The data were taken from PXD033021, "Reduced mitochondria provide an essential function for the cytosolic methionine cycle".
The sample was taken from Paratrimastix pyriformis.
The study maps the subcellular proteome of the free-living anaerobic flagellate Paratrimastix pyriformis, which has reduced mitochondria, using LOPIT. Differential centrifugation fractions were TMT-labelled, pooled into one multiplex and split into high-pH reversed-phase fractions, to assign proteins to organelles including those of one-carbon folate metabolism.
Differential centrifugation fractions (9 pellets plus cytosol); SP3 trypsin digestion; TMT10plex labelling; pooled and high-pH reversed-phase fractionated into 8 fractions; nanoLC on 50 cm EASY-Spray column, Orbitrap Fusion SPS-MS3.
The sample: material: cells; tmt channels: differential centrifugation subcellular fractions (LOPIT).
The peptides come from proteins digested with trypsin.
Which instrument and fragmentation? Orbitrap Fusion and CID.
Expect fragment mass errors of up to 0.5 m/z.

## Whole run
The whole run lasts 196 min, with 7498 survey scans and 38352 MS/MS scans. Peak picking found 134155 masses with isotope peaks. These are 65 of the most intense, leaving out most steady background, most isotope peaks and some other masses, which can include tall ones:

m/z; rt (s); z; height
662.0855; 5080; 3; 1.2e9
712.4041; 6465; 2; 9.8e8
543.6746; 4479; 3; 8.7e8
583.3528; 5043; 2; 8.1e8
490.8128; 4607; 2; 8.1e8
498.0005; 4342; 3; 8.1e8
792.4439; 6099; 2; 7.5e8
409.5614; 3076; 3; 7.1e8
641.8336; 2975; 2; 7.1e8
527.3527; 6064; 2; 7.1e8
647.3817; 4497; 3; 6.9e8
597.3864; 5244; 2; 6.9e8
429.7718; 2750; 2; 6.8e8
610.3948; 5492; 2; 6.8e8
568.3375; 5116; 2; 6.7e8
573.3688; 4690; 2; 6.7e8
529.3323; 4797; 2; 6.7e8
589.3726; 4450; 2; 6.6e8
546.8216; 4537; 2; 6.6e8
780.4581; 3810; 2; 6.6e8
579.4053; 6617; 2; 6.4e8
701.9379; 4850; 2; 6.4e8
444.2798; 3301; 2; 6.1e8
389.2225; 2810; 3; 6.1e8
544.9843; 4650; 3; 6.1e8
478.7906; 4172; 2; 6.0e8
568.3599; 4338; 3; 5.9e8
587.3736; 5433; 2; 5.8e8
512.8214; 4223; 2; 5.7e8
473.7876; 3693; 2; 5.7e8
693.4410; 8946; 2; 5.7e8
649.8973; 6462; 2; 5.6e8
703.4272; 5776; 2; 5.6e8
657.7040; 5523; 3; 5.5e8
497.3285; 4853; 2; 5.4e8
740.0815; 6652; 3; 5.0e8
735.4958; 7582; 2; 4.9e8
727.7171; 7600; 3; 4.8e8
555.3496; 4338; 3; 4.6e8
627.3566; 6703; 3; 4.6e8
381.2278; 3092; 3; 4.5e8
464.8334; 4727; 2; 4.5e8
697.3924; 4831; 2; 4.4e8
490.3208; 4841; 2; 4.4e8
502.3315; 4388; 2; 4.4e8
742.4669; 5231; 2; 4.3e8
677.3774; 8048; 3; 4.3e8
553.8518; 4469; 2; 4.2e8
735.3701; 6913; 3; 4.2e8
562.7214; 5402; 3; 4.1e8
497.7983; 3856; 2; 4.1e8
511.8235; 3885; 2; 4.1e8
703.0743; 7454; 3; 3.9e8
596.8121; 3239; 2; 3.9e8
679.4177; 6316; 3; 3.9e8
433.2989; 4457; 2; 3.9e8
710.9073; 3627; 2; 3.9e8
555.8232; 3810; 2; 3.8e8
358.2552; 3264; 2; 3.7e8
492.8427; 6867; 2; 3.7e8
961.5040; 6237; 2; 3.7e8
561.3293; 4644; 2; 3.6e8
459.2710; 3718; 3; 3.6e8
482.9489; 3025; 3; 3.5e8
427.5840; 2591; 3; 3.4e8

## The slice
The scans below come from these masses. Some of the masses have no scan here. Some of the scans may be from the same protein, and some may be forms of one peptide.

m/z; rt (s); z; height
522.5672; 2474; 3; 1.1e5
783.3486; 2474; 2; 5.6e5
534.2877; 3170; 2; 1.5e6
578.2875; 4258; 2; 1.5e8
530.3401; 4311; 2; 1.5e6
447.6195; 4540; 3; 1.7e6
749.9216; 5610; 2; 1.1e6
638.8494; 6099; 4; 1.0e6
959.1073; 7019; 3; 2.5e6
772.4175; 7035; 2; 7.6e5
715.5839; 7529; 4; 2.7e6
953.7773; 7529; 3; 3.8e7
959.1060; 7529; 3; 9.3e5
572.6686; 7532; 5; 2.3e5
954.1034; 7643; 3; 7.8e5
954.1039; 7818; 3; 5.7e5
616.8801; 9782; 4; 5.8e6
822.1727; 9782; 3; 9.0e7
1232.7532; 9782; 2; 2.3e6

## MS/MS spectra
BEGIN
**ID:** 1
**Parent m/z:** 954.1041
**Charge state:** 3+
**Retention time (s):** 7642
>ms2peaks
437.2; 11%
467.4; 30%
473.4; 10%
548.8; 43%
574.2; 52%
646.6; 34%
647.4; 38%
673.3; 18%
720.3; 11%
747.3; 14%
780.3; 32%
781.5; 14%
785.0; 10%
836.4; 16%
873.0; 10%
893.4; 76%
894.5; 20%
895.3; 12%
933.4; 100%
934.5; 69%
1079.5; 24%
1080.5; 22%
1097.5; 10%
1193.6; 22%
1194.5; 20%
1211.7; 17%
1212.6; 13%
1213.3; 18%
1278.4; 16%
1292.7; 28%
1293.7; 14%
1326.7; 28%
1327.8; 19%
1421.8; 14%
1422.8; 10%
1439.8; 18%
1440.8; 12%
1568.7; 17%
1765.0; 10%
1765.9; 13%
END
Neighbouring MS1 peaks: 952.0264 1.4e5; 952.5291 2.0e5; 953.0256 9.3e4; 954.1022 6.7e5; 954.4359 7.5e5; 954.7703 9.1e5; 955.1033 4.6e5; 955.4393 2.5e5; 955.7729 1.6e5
First choice: [TMT6plex]-ENFC[Carbamidomethyl]IGENVQ[Deamidated]LDDYPYVHMMR, probability 0.90 or [TMT6plex]-ENFC[Carbamidomethyl]IGEN[Deamidated]VQLDDYPYVHMMR, probability 0.05
These differ only in where the modification sits.
Assigned peaks (top candidate): 437.2 y3 | 574.2 y4 | 673.3 y5 | 836.4 y6 | 933.4 y7 | 467.4 y7++ | 548.8 y8++ | 1211.7 y9 | 720.3 y11++ | 1568.7 y12 | 785.0 y12++ | 473.4 b2 | 780.3 b4 | 893.4 b5 | 1079.5 b7 | 1193.6 b8 | 1292.7 b9 | 1421.8 b10 | 1278.4 b19++ | 894.5 b5 iso1 | 934.5 y7 iso1 | 1293.7 b9 iso1 | 1422.8 b10 iso1

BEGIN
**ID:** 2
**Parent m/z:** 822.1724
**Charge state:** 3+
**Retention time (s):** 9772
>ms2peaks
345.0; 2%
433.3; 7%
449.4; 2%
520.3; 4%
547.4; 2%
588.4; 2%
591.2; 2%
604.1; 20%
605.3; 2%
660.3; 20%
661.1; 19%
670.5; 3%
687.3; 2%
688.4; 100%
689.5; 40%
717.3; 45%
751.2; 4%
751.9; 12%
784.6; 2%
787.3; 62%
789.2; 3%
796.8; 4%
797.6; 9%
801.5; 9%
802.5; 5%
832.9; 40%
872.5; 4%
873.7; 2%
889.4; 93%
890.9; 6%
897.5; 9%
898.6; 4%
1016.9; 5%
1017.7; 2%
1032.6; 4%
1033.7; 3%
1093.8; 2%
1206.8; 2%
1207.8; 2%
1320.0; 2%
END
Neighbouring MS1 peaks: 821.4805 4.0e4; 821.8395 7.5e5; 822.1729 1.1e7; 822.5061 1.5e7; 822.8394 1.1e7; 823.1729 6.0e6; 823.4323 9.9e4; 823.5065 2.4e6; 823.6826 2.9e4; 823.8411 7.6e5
First choice: [Acetyl]-STK[TMT6plex]PVIPVILLC[Carbamidomethyl]ALPASGK[TMT6plex], probability 0.99
Assigned peaks: 433.3 y2 | 520.3 y3 | 688.4 y5 | 801.5 y6 | 872.5 y7 | 1032.6 y8 | 890.9 y15++ | 588.4 b3 | 897.5 b6 | 547.4 b8++ | 1206.8 b9 | 604.1 b9++ | 660.3 b10++ | 717.3 b11++ | 796.8 b12++ | 832.9 b13++ | 889.4 b14++ | 670.5 y5-H2O | 689.5 y5 iso1 | 802.5 y6 iso1 | 873.7 y7 iso1 | 898.6 b6 iso1 | 1033.7 y8 iso1 | 1207.8 b9 iso1

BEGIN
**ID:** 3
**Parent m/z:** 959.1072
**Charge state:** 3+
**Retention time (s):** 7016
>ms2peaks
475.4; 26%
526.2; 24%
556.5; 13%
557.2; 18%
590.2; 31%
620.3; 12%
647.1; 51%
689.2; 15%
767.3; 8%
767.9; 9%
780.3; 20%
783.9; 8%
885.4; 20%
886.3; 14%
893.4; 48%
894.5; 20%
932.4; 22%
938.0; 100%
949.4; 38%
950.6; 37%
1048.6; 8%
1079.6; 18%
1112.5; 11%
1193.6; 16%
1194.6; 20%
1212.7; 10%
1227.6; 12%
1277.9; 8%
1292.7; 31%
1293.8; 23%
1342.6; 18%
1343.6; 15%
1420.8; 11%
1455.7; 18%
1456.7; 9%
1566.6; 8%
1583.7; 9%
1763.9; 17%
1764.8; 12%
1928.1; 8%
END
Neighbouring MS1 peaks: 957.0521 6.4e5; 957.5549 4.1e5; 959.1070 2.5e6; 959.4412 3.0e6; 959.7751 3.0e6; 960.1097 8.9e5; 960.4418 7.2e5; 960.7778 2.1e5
Relative to scan 1, the neutral mass is about 15.01 Da heavier. Shared peaks include scan 1's b4, b5, b7, b8, b9 and b19++. Shifted by that mass, divided by the ion's charge: scan 1's y7++ to 475.4, y12 to 1583.7.
First choice: [TMT6plex]-ENFC[Carbamidomethyl]IGENVQLDDYPYVHMM[Oxidation]R, probability 0.60 or [TMT6plex]-ENFC[Carbamidomethyl]IGENVQLDDYPYVHM[Oxidation]MR, probability 0.40
These differ only in where the modification sits.
Assigned peaks (top candidate): 590.2 y4 | 689.2 y5 | 949.4 y7 | 475.4 y7++ | 1112.5 y8 | 557.2 y8++ | 1227.6 y9 | 1342.6 y10 | 1455.7 y11 | 1583.7 y12 | 1048.6 y17++ | 620.3 b3 | 780.3 b4 | 893.4 b5 | 1079.6 b7 | 1193.6 b8 | 1292.7 b9 | 647.1 b9++ | 1420.8 b10 | 767.3 b11++ | 1763.9 b13 | 1277.9 b19++ | 1566.6 y12-NH3 | 932.4 y7-NH3 or b6-H2O | 894.5 b5 iso1 | 1293.8 b9 iso1 | 1343.6 y10 iso1 | 1456.7 y11 iso1 | 1764.8 b13 iso1

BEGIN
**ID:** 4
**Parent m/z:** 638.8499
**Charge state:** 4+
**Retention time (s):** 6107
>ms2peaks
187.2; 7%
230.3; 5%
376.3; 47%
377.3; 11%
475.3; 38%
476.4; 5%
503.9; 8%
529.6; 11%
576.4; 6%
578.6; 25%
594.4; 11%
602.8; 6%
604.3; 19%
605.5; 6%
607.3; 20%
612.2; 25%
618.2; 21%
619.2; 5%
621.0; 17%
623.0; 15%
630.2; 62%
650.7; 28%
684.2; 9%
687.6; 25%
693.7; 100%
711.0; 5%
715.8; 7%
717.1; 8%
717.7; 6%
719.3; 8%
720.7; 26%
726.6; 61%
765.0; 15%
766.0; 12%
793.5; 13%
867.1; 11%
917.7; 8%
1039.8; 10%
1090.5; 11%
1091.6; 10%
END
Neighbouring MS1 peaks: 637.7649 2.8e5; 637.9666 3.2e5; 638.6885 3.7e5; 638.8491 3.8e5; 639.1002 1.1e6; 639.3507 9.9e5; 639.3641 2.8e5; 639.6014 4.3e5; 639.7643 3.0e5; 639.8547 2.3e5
First choice: [TMT6plex]-C[Carbamidomethyl]ILHLRPYFVGM[Oxidation]TDEVK[TMT6plex], probability 0.99
Assigned peaks: 376.3 y1 | 475.3 y2 | 604.3 y3 | 719.3 y4 | 717.7 y10++ | 684.2 y15+++ | 765.0 b10++ | 793.5 b11++ | 529.6 b11+++ | 867.1 b12++ | 578.6 b12+++ | 917.7 b13++ | 612.2 b13+++ | 650.7 b14+++ | 1039.8 b15++ | 693.7 b15+++ | 726.6 b16+++ | 476.4 y2 iso1 | 605.5 y3 iso1

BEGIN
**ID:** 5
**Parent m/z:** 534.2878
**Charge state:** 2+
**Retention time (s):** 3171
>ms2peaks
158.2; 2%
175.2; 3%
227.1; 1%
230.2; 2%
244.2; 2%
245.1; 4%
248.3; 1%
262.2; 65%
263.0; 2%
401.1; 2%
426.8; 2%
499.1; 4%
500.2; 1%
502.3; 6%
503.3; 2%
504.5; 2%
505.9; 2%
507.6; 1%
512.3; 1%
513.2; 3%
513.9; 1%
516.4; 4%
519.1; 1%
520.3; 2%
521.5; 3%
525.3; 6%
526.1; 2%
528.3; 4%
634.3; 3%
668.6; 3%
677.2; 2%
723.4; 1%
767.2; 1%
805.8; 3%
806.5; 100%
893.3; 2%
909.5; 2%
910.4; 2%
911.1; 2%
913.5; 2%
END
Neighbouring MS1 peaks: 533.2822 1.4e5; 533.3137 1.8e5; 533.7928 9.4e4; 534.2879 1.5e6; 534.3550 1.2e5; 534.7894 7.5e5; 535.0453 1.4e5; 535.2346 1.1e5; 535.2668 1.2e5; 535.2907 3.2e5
First choice: [TMT6plex]-AGYLGDSR, probability 0.60 or something unlisted, probability 0.40
Assigned peaks: 175.2 y1 | 262.2 y2 | 521.5 b3 | 634.3 b4 | 806.5 b6 | 245.1 y2-NH3 | 525.3 parent-H2O++

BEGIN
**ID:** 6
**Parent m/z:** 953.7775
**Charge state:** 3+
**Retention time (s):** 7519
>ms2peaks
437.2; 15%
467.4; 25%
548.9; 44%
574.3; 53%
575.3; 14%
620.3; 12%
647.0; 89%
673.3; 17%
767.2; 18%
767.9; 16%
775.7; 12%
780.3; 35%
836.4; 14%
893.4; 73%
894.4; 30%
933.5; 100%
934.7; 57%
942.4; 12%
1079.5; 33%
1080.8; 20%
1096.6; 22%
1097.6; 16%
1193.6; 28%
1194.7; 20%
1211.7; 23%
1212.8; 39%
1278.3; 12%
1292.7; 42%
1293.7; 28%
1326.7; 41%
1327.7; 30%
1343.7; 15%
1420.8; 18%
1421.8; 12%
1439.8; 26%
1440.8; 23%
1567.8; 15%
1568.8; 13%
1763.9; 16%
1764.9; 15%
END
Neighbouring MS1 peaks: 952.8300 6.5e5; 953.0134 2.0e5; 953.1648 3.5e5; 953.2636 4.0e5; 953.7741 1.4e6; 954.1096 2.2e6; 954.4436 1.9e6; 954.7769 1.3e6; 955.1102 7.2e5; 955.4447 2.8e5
Against scan 1, the neutral mass is about 0.98 Da lighter. The peaks in common include scan 1's y3, y4, y5, y6, y7, y7++, y8++ and y9.
First choice: [TMT6plex]-ENFC[Carbamidomethyl]IGENVQLDDYPYVHMMR, probability 0.99
Assigned peaks: 437.2 y3 | 574.3 y4 | 673.3 y5 | 836.4 y6 | 933.5 y7 | 467.4 y7++ | 1096.6 y8 | 548.9 y8++ | 1211.7 y9 | 1326.7 y10 | 1439.8 y11 | 1567.8 y12 | 620.3 b3 | 780.3 b4 | 893.4 b5 | 1079.5 b7 | 1193.6 b8 | 1292.7 b9 | 647.0 b9++ | 1420.8 b10 | 1763.9 b13 | 575.3 y4 iso1 | 894.4 b5 iso1 | 934.7 y7 iso1 | 1097.6 y8 iso1 | 1194.7 b8 iso1 | 1293.7 b9 iso1 | 1327.7 y10 iso1 | 1421.8 b10 iso1 | 1440.8 y11 iso1 | 1568.8 y12 iso1 | 1764.9 b13 iso1

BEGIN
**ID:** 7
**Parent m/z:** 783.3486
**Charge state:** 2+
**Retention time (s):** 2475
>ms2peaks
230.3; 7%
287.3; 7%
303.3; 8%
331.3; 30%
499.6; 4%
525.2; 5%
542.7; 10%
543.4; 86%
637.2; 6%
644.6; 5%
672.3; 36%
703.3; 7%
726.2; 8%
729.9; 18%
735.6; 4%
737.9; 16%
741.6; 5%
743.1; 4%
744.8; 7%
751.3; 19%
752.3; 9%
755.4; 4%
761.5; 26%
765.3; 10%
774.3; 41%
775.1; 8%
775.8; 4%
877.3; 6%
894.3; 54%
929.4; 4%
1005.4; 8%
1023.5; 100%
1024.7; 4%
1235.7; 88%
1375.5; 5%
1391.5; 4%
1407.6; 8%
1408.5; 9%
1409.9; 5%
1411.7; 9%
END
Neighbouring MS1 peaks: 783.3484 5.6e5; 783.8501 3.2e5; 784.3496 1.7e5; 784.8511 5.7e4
First choice: [TMT6plex]-TPDEPC[Carbamidomethyl]STNC[Carbamidomethyl]R, probability 0.99
Assigned peaks: 637.2 y5 | 894.3 y7 | 1023.5 y8 | 1235.7 y10 | 331.3 b1 | 543.4 b3 | 672.3 b4 | 929.4 b6 | 1391.5 b10 | 877.3 y7-NH3 | 1005.4 y8-H2O | 525.2 b3-H2O | 751.3 b5-H2O | 303.3 a1 | 774.3 parent-H2O++ | 752.3 b5-H2O iso1 | 1024.7 y8 iso1

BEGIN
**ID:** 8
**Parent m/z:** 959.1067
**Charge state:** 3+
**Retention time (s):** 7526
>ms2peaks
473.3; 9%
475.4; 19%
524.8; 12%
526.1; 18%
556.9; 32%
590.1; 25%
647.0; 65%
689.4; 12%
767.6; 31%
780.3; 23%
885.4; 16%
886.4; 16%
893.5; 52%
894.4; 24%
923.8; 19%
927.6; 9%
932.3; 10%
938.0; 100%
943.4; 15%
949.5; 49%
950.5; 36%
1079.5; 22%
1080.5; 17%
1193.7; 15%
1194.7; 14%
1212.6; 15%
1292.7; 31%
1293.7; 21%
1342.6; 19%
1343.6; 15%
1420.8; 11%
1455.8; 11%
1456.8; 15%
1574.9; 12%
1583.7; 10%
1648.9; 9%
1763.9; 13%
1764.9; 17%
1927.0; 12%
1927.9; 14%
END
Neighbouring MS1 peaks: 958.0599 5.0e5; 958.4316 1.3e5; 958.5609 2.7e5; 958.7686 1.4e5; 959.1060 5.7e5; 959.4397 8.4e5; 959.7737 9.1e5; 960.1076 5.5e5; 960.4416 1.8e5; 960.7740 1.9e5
Relative to scan 6, this peptide measures about 15.99 Da heavier. Shared peaks include scan 6's b4, b5, b7, b9, b9++, b10 and b13. Shifted by that mass, divided by the ion's charge: that scan's y4 to 590.1, y5 to 689.4, y7 to 949.5, y7++ to 475.4, y8++ to 556.9.
First choice: [TMT6plex]-ENFC[Carbamidomethyl]IGENVQLDDYPYVHMM[Oxidation]R, probability 0.50 or [TMT6plex]-ENFC[Carbamidomethyl]IGENVQLDDYPYVHM[Oxidation]MR, probability 0.45
These differ only in where the modification sits.
Assigned peaks (top candidate): 590.1 y4 | 689.4 y5 | 949.5 y7 | 475.4 y7++ | 556.9 y8++ | 1342.6 y10 | 1455.8 y11 | 1583.7 y12 | 473.3 b2 | 780.3 b4 | 893.5 b5 | 1079.5 b7 | 1292.7 b9 | 647.0 b9++ | 1420.8 b10 | 767.6 b11++ | 1648.9 b12 | 1763.9 b13 | 1927.0 b14 | 932.3 y7-NH3 or b6-H2O | 894.4 b5 iso1 | 1080.5 b7 iso1 | 1293.7 b9 iso1 | 1343.6 y10 iso1 | 1764.9 b13 iso1 | 1927.9 b14 iso1

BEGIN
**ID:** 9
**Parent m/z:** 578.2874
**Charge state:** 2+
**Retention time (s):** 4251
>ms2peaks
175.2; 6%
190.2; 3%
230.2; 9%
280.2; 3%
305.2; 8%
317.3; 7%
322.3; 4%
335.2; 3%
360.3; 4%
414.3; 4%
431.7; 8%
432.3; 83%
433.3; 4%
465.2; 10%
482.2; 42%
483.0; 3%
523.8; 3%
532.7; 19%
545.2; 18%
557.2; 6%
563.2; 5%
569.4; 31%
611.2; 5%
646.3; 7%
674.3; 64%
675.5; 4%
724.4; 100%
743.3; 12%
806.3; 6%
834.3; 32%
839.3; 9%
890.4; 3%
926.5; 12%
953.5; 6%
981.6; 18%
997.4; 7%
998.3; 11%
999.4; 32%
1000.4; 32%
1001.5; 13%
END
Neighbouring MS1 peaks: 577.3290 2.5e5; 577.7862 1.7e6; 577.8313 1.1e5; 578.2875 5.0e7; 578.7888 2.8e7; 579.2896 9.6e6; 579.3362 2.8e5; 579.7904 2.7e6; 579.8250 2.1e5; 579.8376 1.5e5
First choice: [TMT6plex]-SDLEC[Carbamidomethyl]FR, probability 0.99
Assigned peaks: 175.2 y1 | 322.3 y2 | 482.2 y3 | 611.2 y4 | 724.4 y5 | 839.3 y6 | 317.3 b1 | 432.3 b2 | 545.2 b3 | 674.3 b4 | 834.3 b5 | 981.6 b6 | 305.2 y2-NH3 | 465.2 y3-NH3 | 414.3 b2-H2O | 646.3 a4 | 806.3 a5 | 953.5 a6 | 569.4 parent-H2O++ | 433.3 b2 iso1 | 483.0 y3 iso1

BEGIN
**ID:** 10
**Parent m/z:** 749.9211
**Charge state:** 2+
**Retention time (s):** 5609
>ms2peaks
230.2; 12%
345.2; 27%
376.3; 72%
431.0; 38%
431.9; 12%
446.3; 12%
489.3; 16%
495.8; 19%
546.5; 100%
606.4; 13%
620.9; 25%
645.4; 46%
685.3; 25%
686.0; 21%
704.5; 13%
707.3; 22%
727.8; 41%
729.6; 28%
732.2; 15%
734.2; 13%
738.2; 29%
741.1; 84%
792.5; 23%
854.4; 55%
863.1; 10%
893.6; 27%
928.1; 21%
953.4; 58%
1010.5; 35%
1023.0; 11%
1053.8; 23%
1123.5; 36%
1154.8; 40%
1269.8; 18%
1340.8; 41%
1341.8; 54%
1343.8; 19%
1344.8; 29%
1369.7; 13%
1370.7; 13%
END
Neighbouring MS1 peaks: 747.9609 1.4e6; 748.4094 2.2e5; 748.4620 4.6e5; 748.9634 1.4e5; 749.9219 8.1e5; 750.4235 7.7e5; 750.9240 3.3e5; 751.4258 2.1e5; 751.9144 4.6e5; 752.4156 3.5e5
First choice: [TMT6plex]-DTC[Carbamidomethyl]TFVGIK[TMT6plex], probability 0.99
Assigned peaks: 376.3 y1 | 489.3 y2 | 546.5 y3 | 645.4 y4 | 792.5 y5 | 893.6 y6 | 1154.8 y8 | 345.2 b1 | 446.3 b2 | 606.4 b3 | 707.3 b4 | 854.4 b5 | 953.4 b6 | 1010.5 b7 | 1123.5 b8 | 741.1 parent-H2O++

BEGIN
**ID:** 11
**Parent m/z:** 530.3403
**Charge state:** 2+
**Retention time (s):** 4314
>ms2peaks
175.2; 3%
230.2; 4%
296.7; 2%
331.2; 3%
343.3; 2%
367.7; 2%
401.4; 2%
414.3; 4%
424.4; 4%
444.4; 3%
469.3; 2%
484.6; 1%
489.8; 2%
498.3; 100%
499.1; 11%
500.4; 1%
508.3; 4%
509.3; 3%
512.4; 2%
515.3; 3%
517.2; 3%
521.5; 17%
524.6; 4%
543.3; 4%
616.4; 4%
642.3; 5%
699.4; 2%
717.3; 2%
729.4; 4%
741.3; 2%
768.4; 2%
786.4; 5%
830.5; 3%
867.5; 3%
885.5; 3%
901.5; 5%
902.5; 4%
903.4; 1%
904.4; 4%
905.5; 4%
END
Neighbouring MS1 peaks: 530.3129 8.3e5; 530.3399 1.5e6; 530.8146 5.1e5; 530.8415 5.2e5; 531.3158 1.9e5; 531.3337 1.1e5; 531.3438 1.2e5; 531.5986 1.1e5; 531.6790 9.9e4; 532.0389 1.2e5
First choice: [TMT6plex]-TLVVGSVR, probability 0.99
Assigned peaks: 175.2 y1 | 517.2 y5 | 616.4 y6 | 729.4 y7 | 331.2 b1 | 444.4 b2 | 543.3 b3 | 642.3 b4 | 699.4 b5 | 786.4 b6 | 885.5 b7 | 343.3 y3-H2O | 768.4 b6-H2O | 867.5 b7-H2O | 515.3 a3 | 521.5 parent-H2O++

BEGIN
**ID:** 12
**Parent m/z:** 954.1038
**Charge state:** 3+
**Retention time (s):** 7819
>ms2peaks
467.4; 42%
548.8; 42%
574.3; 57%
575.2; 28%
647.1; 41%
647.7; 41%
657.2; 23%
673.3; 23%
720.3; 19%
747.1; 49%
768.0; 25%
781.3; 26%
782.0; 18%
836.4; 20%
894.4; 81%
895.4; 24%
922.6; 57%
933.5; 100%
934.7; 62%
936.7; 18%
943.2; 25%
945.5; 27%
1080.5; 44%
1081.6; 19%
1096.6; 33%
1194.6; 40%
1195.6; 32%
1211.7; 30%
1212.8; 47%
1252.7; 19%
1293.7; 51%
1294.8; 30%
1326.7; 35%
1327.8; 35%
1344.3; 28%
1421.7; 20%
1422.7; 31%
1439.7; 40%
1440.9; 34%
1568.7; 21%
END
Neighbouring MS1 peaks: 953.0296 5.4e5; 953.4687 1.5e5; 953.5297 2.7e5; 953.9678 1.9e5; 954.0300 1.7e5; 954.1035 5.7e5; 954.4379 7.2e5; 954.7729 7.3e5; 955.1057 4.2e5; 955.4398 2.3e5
The same precursor as scan 1, but 3 min later. A modification may sit on another residue here, which would move the fragments between the two sites. Recurring here: scan 1's y4, y5, y6, y7, y7++, y8++, y9 and y11++.
First choice: [TMT6plex]-EN[Deamidated]FC[Carbamidomethyl]IGENVQLDDYPYVHMMR, probability 0.95
Assigned peaks: 574.3 y4 | 673.3 y5 | 836.4 y6 | 933.5 y7 | 467.4 y7++ | 1096.6 y8 | 548.8 y8++ | 1211.7 y9 | 1326.7 y10 | 1439.7 y11 | 720.3 y11++ | 781.3 b4 | 894.4 b5 | 1080.5 b7 | 1194.6 b8 | 1293.7 b9 | 1421.7 b10 | 768.0 b11++ | 1212.8 b18++ | 575.2 y4 iso1 | 895.4 b5 iso1 | 934.7 y7 iso1 | 1081.6 b7 iso1 | 1195.6 b8 iso1 | 1294.8 b9 iso1 | 1327.8 y10 iso1 | 1440.9 y11 iso1

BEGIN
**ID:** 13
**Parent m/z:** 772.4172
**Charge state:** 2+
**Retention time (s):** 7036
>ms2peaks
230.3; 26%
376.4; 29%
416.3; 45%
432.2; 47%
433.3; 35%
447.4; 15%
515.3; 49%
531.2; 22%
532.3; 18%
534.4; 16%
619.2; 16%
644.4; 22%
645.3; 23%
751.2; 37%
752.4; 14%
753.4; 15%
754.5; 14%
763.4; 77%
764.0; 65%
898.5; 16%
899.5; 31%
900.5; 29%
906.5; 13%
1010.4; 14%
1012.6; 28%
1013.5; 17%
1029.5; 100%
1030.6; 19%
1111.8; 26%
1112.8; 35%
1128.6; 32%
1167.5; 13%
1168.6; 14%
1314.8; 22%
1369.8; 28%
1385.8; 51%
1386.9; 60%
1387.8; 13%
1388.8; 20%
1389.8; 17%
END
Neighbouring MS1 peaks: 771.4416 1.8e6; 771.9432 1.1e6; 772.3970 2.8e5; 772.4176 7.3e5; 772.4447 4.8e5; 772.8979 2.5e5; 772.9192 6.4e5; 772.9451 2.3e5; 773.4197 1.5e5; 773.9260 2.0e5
First choice: [TMT6plex]-WVPQGLLC[Carbamidomethyl]ADR, probability 0.50 or something unlisted, probability 0.50
Assigned peaks: 1029.5 y9 | 1128.6 y10 | 416.3 b1 | 1369.8 b10 | 1012.6 y9-NH3 | 515.3 b2 or y9++ | 763.4 parent-H2O++ | 1013.5 y9-NH3 iso1 | 1030.6 y9 iso1

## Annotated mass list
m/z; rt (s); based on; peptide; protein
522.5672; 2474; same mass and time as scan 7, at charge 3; [TMT6plex]-TPDEPC[Carbamidomethyl]STNC[Carbamidomethyl]R; Uncharacterized protein (A0ABQ8USZ1)
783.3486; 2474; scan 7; [TMT6plex]-TPDEPC[Carbamidomethyl]STNC[Carbamidomethyl]R; Uncharacterized protein (A0ABQ8USZ1)
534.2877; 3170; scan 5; [TMT6plex]-AGYLGDSR (uncertain); Uncharacterized protein (A0ABQ8USZ1), if the peptide is right
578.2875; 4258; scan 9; [TMT6plex]-SDLEC[Carbamidomethyl]FR; Uncharacterized protein (A0ABQ8UF94)
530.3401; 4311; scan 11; [TMT6plex]-TLVVGSVR; Uncharacterized protein (A0ABQ8USZ1)
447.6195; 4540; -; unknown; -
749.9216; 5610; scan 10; [TMT6plex]-DTC[Carbamidomethyl]TFVGIK[TMT6plex]; Uncharacterized protein (A0ABQ8USZ1)
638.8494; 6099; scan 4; [TMT6plex]-C[Carbamidomethyl]ILHLRPYFVGM[Oxidation]TDEVK[TMT6plex]; Uncharacterized protein (A0ABQ8UF94)
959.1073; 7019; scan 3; [TMT6plex]-ENFC[Carbamidomethyl]IGENVQLDDYPYVHMM[Oxidation]R (site uncertain); Uncharacterized protein (A0ABQ8UF94)
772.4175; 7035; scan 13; [TMT6plex]-WVPQGLLC[Carbamidomethyl]ADR (uncertain); Uncharacterized protein (A0ABQ8USZ1), if the peptide is right
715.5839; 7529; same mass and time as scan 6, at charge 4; [TMT6plex]-ENFC[Carbamidomethyl]IGENVQLDDYPYVHMMR; Uncharacterized protein (A0ABQ8UF94)
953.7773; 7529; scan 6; [TMT6plex]-ENFC[Carbamidomethyl]IGENVQLDDYPYVHMMR; Uncharacterized protein (A0ABQ8UF94)
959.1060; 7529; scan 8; [TMT6plex]-ENFC[Carbamidomethyl]IGENVQLDDYPYVHMM[Oxidation]R (site uncertain); Uncharacterized protein (A0ABQ8UF94)
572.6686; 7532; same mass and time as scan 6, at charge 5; [TMT6plex]-ENFC[Carbamidomethyl]IGENVQLDDYPYVHMMR; Uncharacterized protein (A0ABQ8UF94)
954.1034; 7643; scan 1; [TMT6plex]-ENFC[Carbamidomethyl]IGENVQ[Deamidated]LDDYPYVHMMR (site uncertain); Uncharacterized protein (A0ABQ8UF94)
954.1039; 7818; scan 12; [TMT6plex]-EN[Deamidated]FC[Carbamidomethyl]IGENVQLDDYPYVHMMR; Uncharacterized protein (A0ABQ8UF94)
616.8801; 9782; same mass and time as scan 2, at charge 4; [Acetyl]-STK[TMT6plex]PVIPVILLC[Carbamidomethyl]ALPASGK[TMT6plex]; Uncharacterized protein (A0ABQ8UF94)
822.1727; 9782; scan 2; [Acetyl]-STK[TMT6plex]PVIPVILLC[Carbamidomethyl]ALPASGK[TMT6plex]; Uncharacterized protein (A0ABQ8UF94)
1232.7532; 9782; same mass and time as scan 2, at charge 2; [Acetyl]-STK[TMT6plex]PVIPVILLC[Carbamidomethyl]ALPASGK[TMT6plex]; Uncharacterized protein (A0ABQ8UF94)

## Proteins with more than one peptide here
- Scans 1, 2, 3, 4, 6, 8, 9 and 12: 4 peptides of Uncharacterized protein (PAPYR_6440, A0ABQ8UF94). These scans cover residues 2-20, 37-57, 75-81 and 124-140 of its 332 residues.
- Scans 7, 10 and 11: 3 peptides of Uncharacterized protein (PAPYR_1760, A0ABQ8USZ1). These scans cover residues 460-467, 936-944 and 1047-1057 of its 2083 residues. Scans 5 and 13 may belong here too.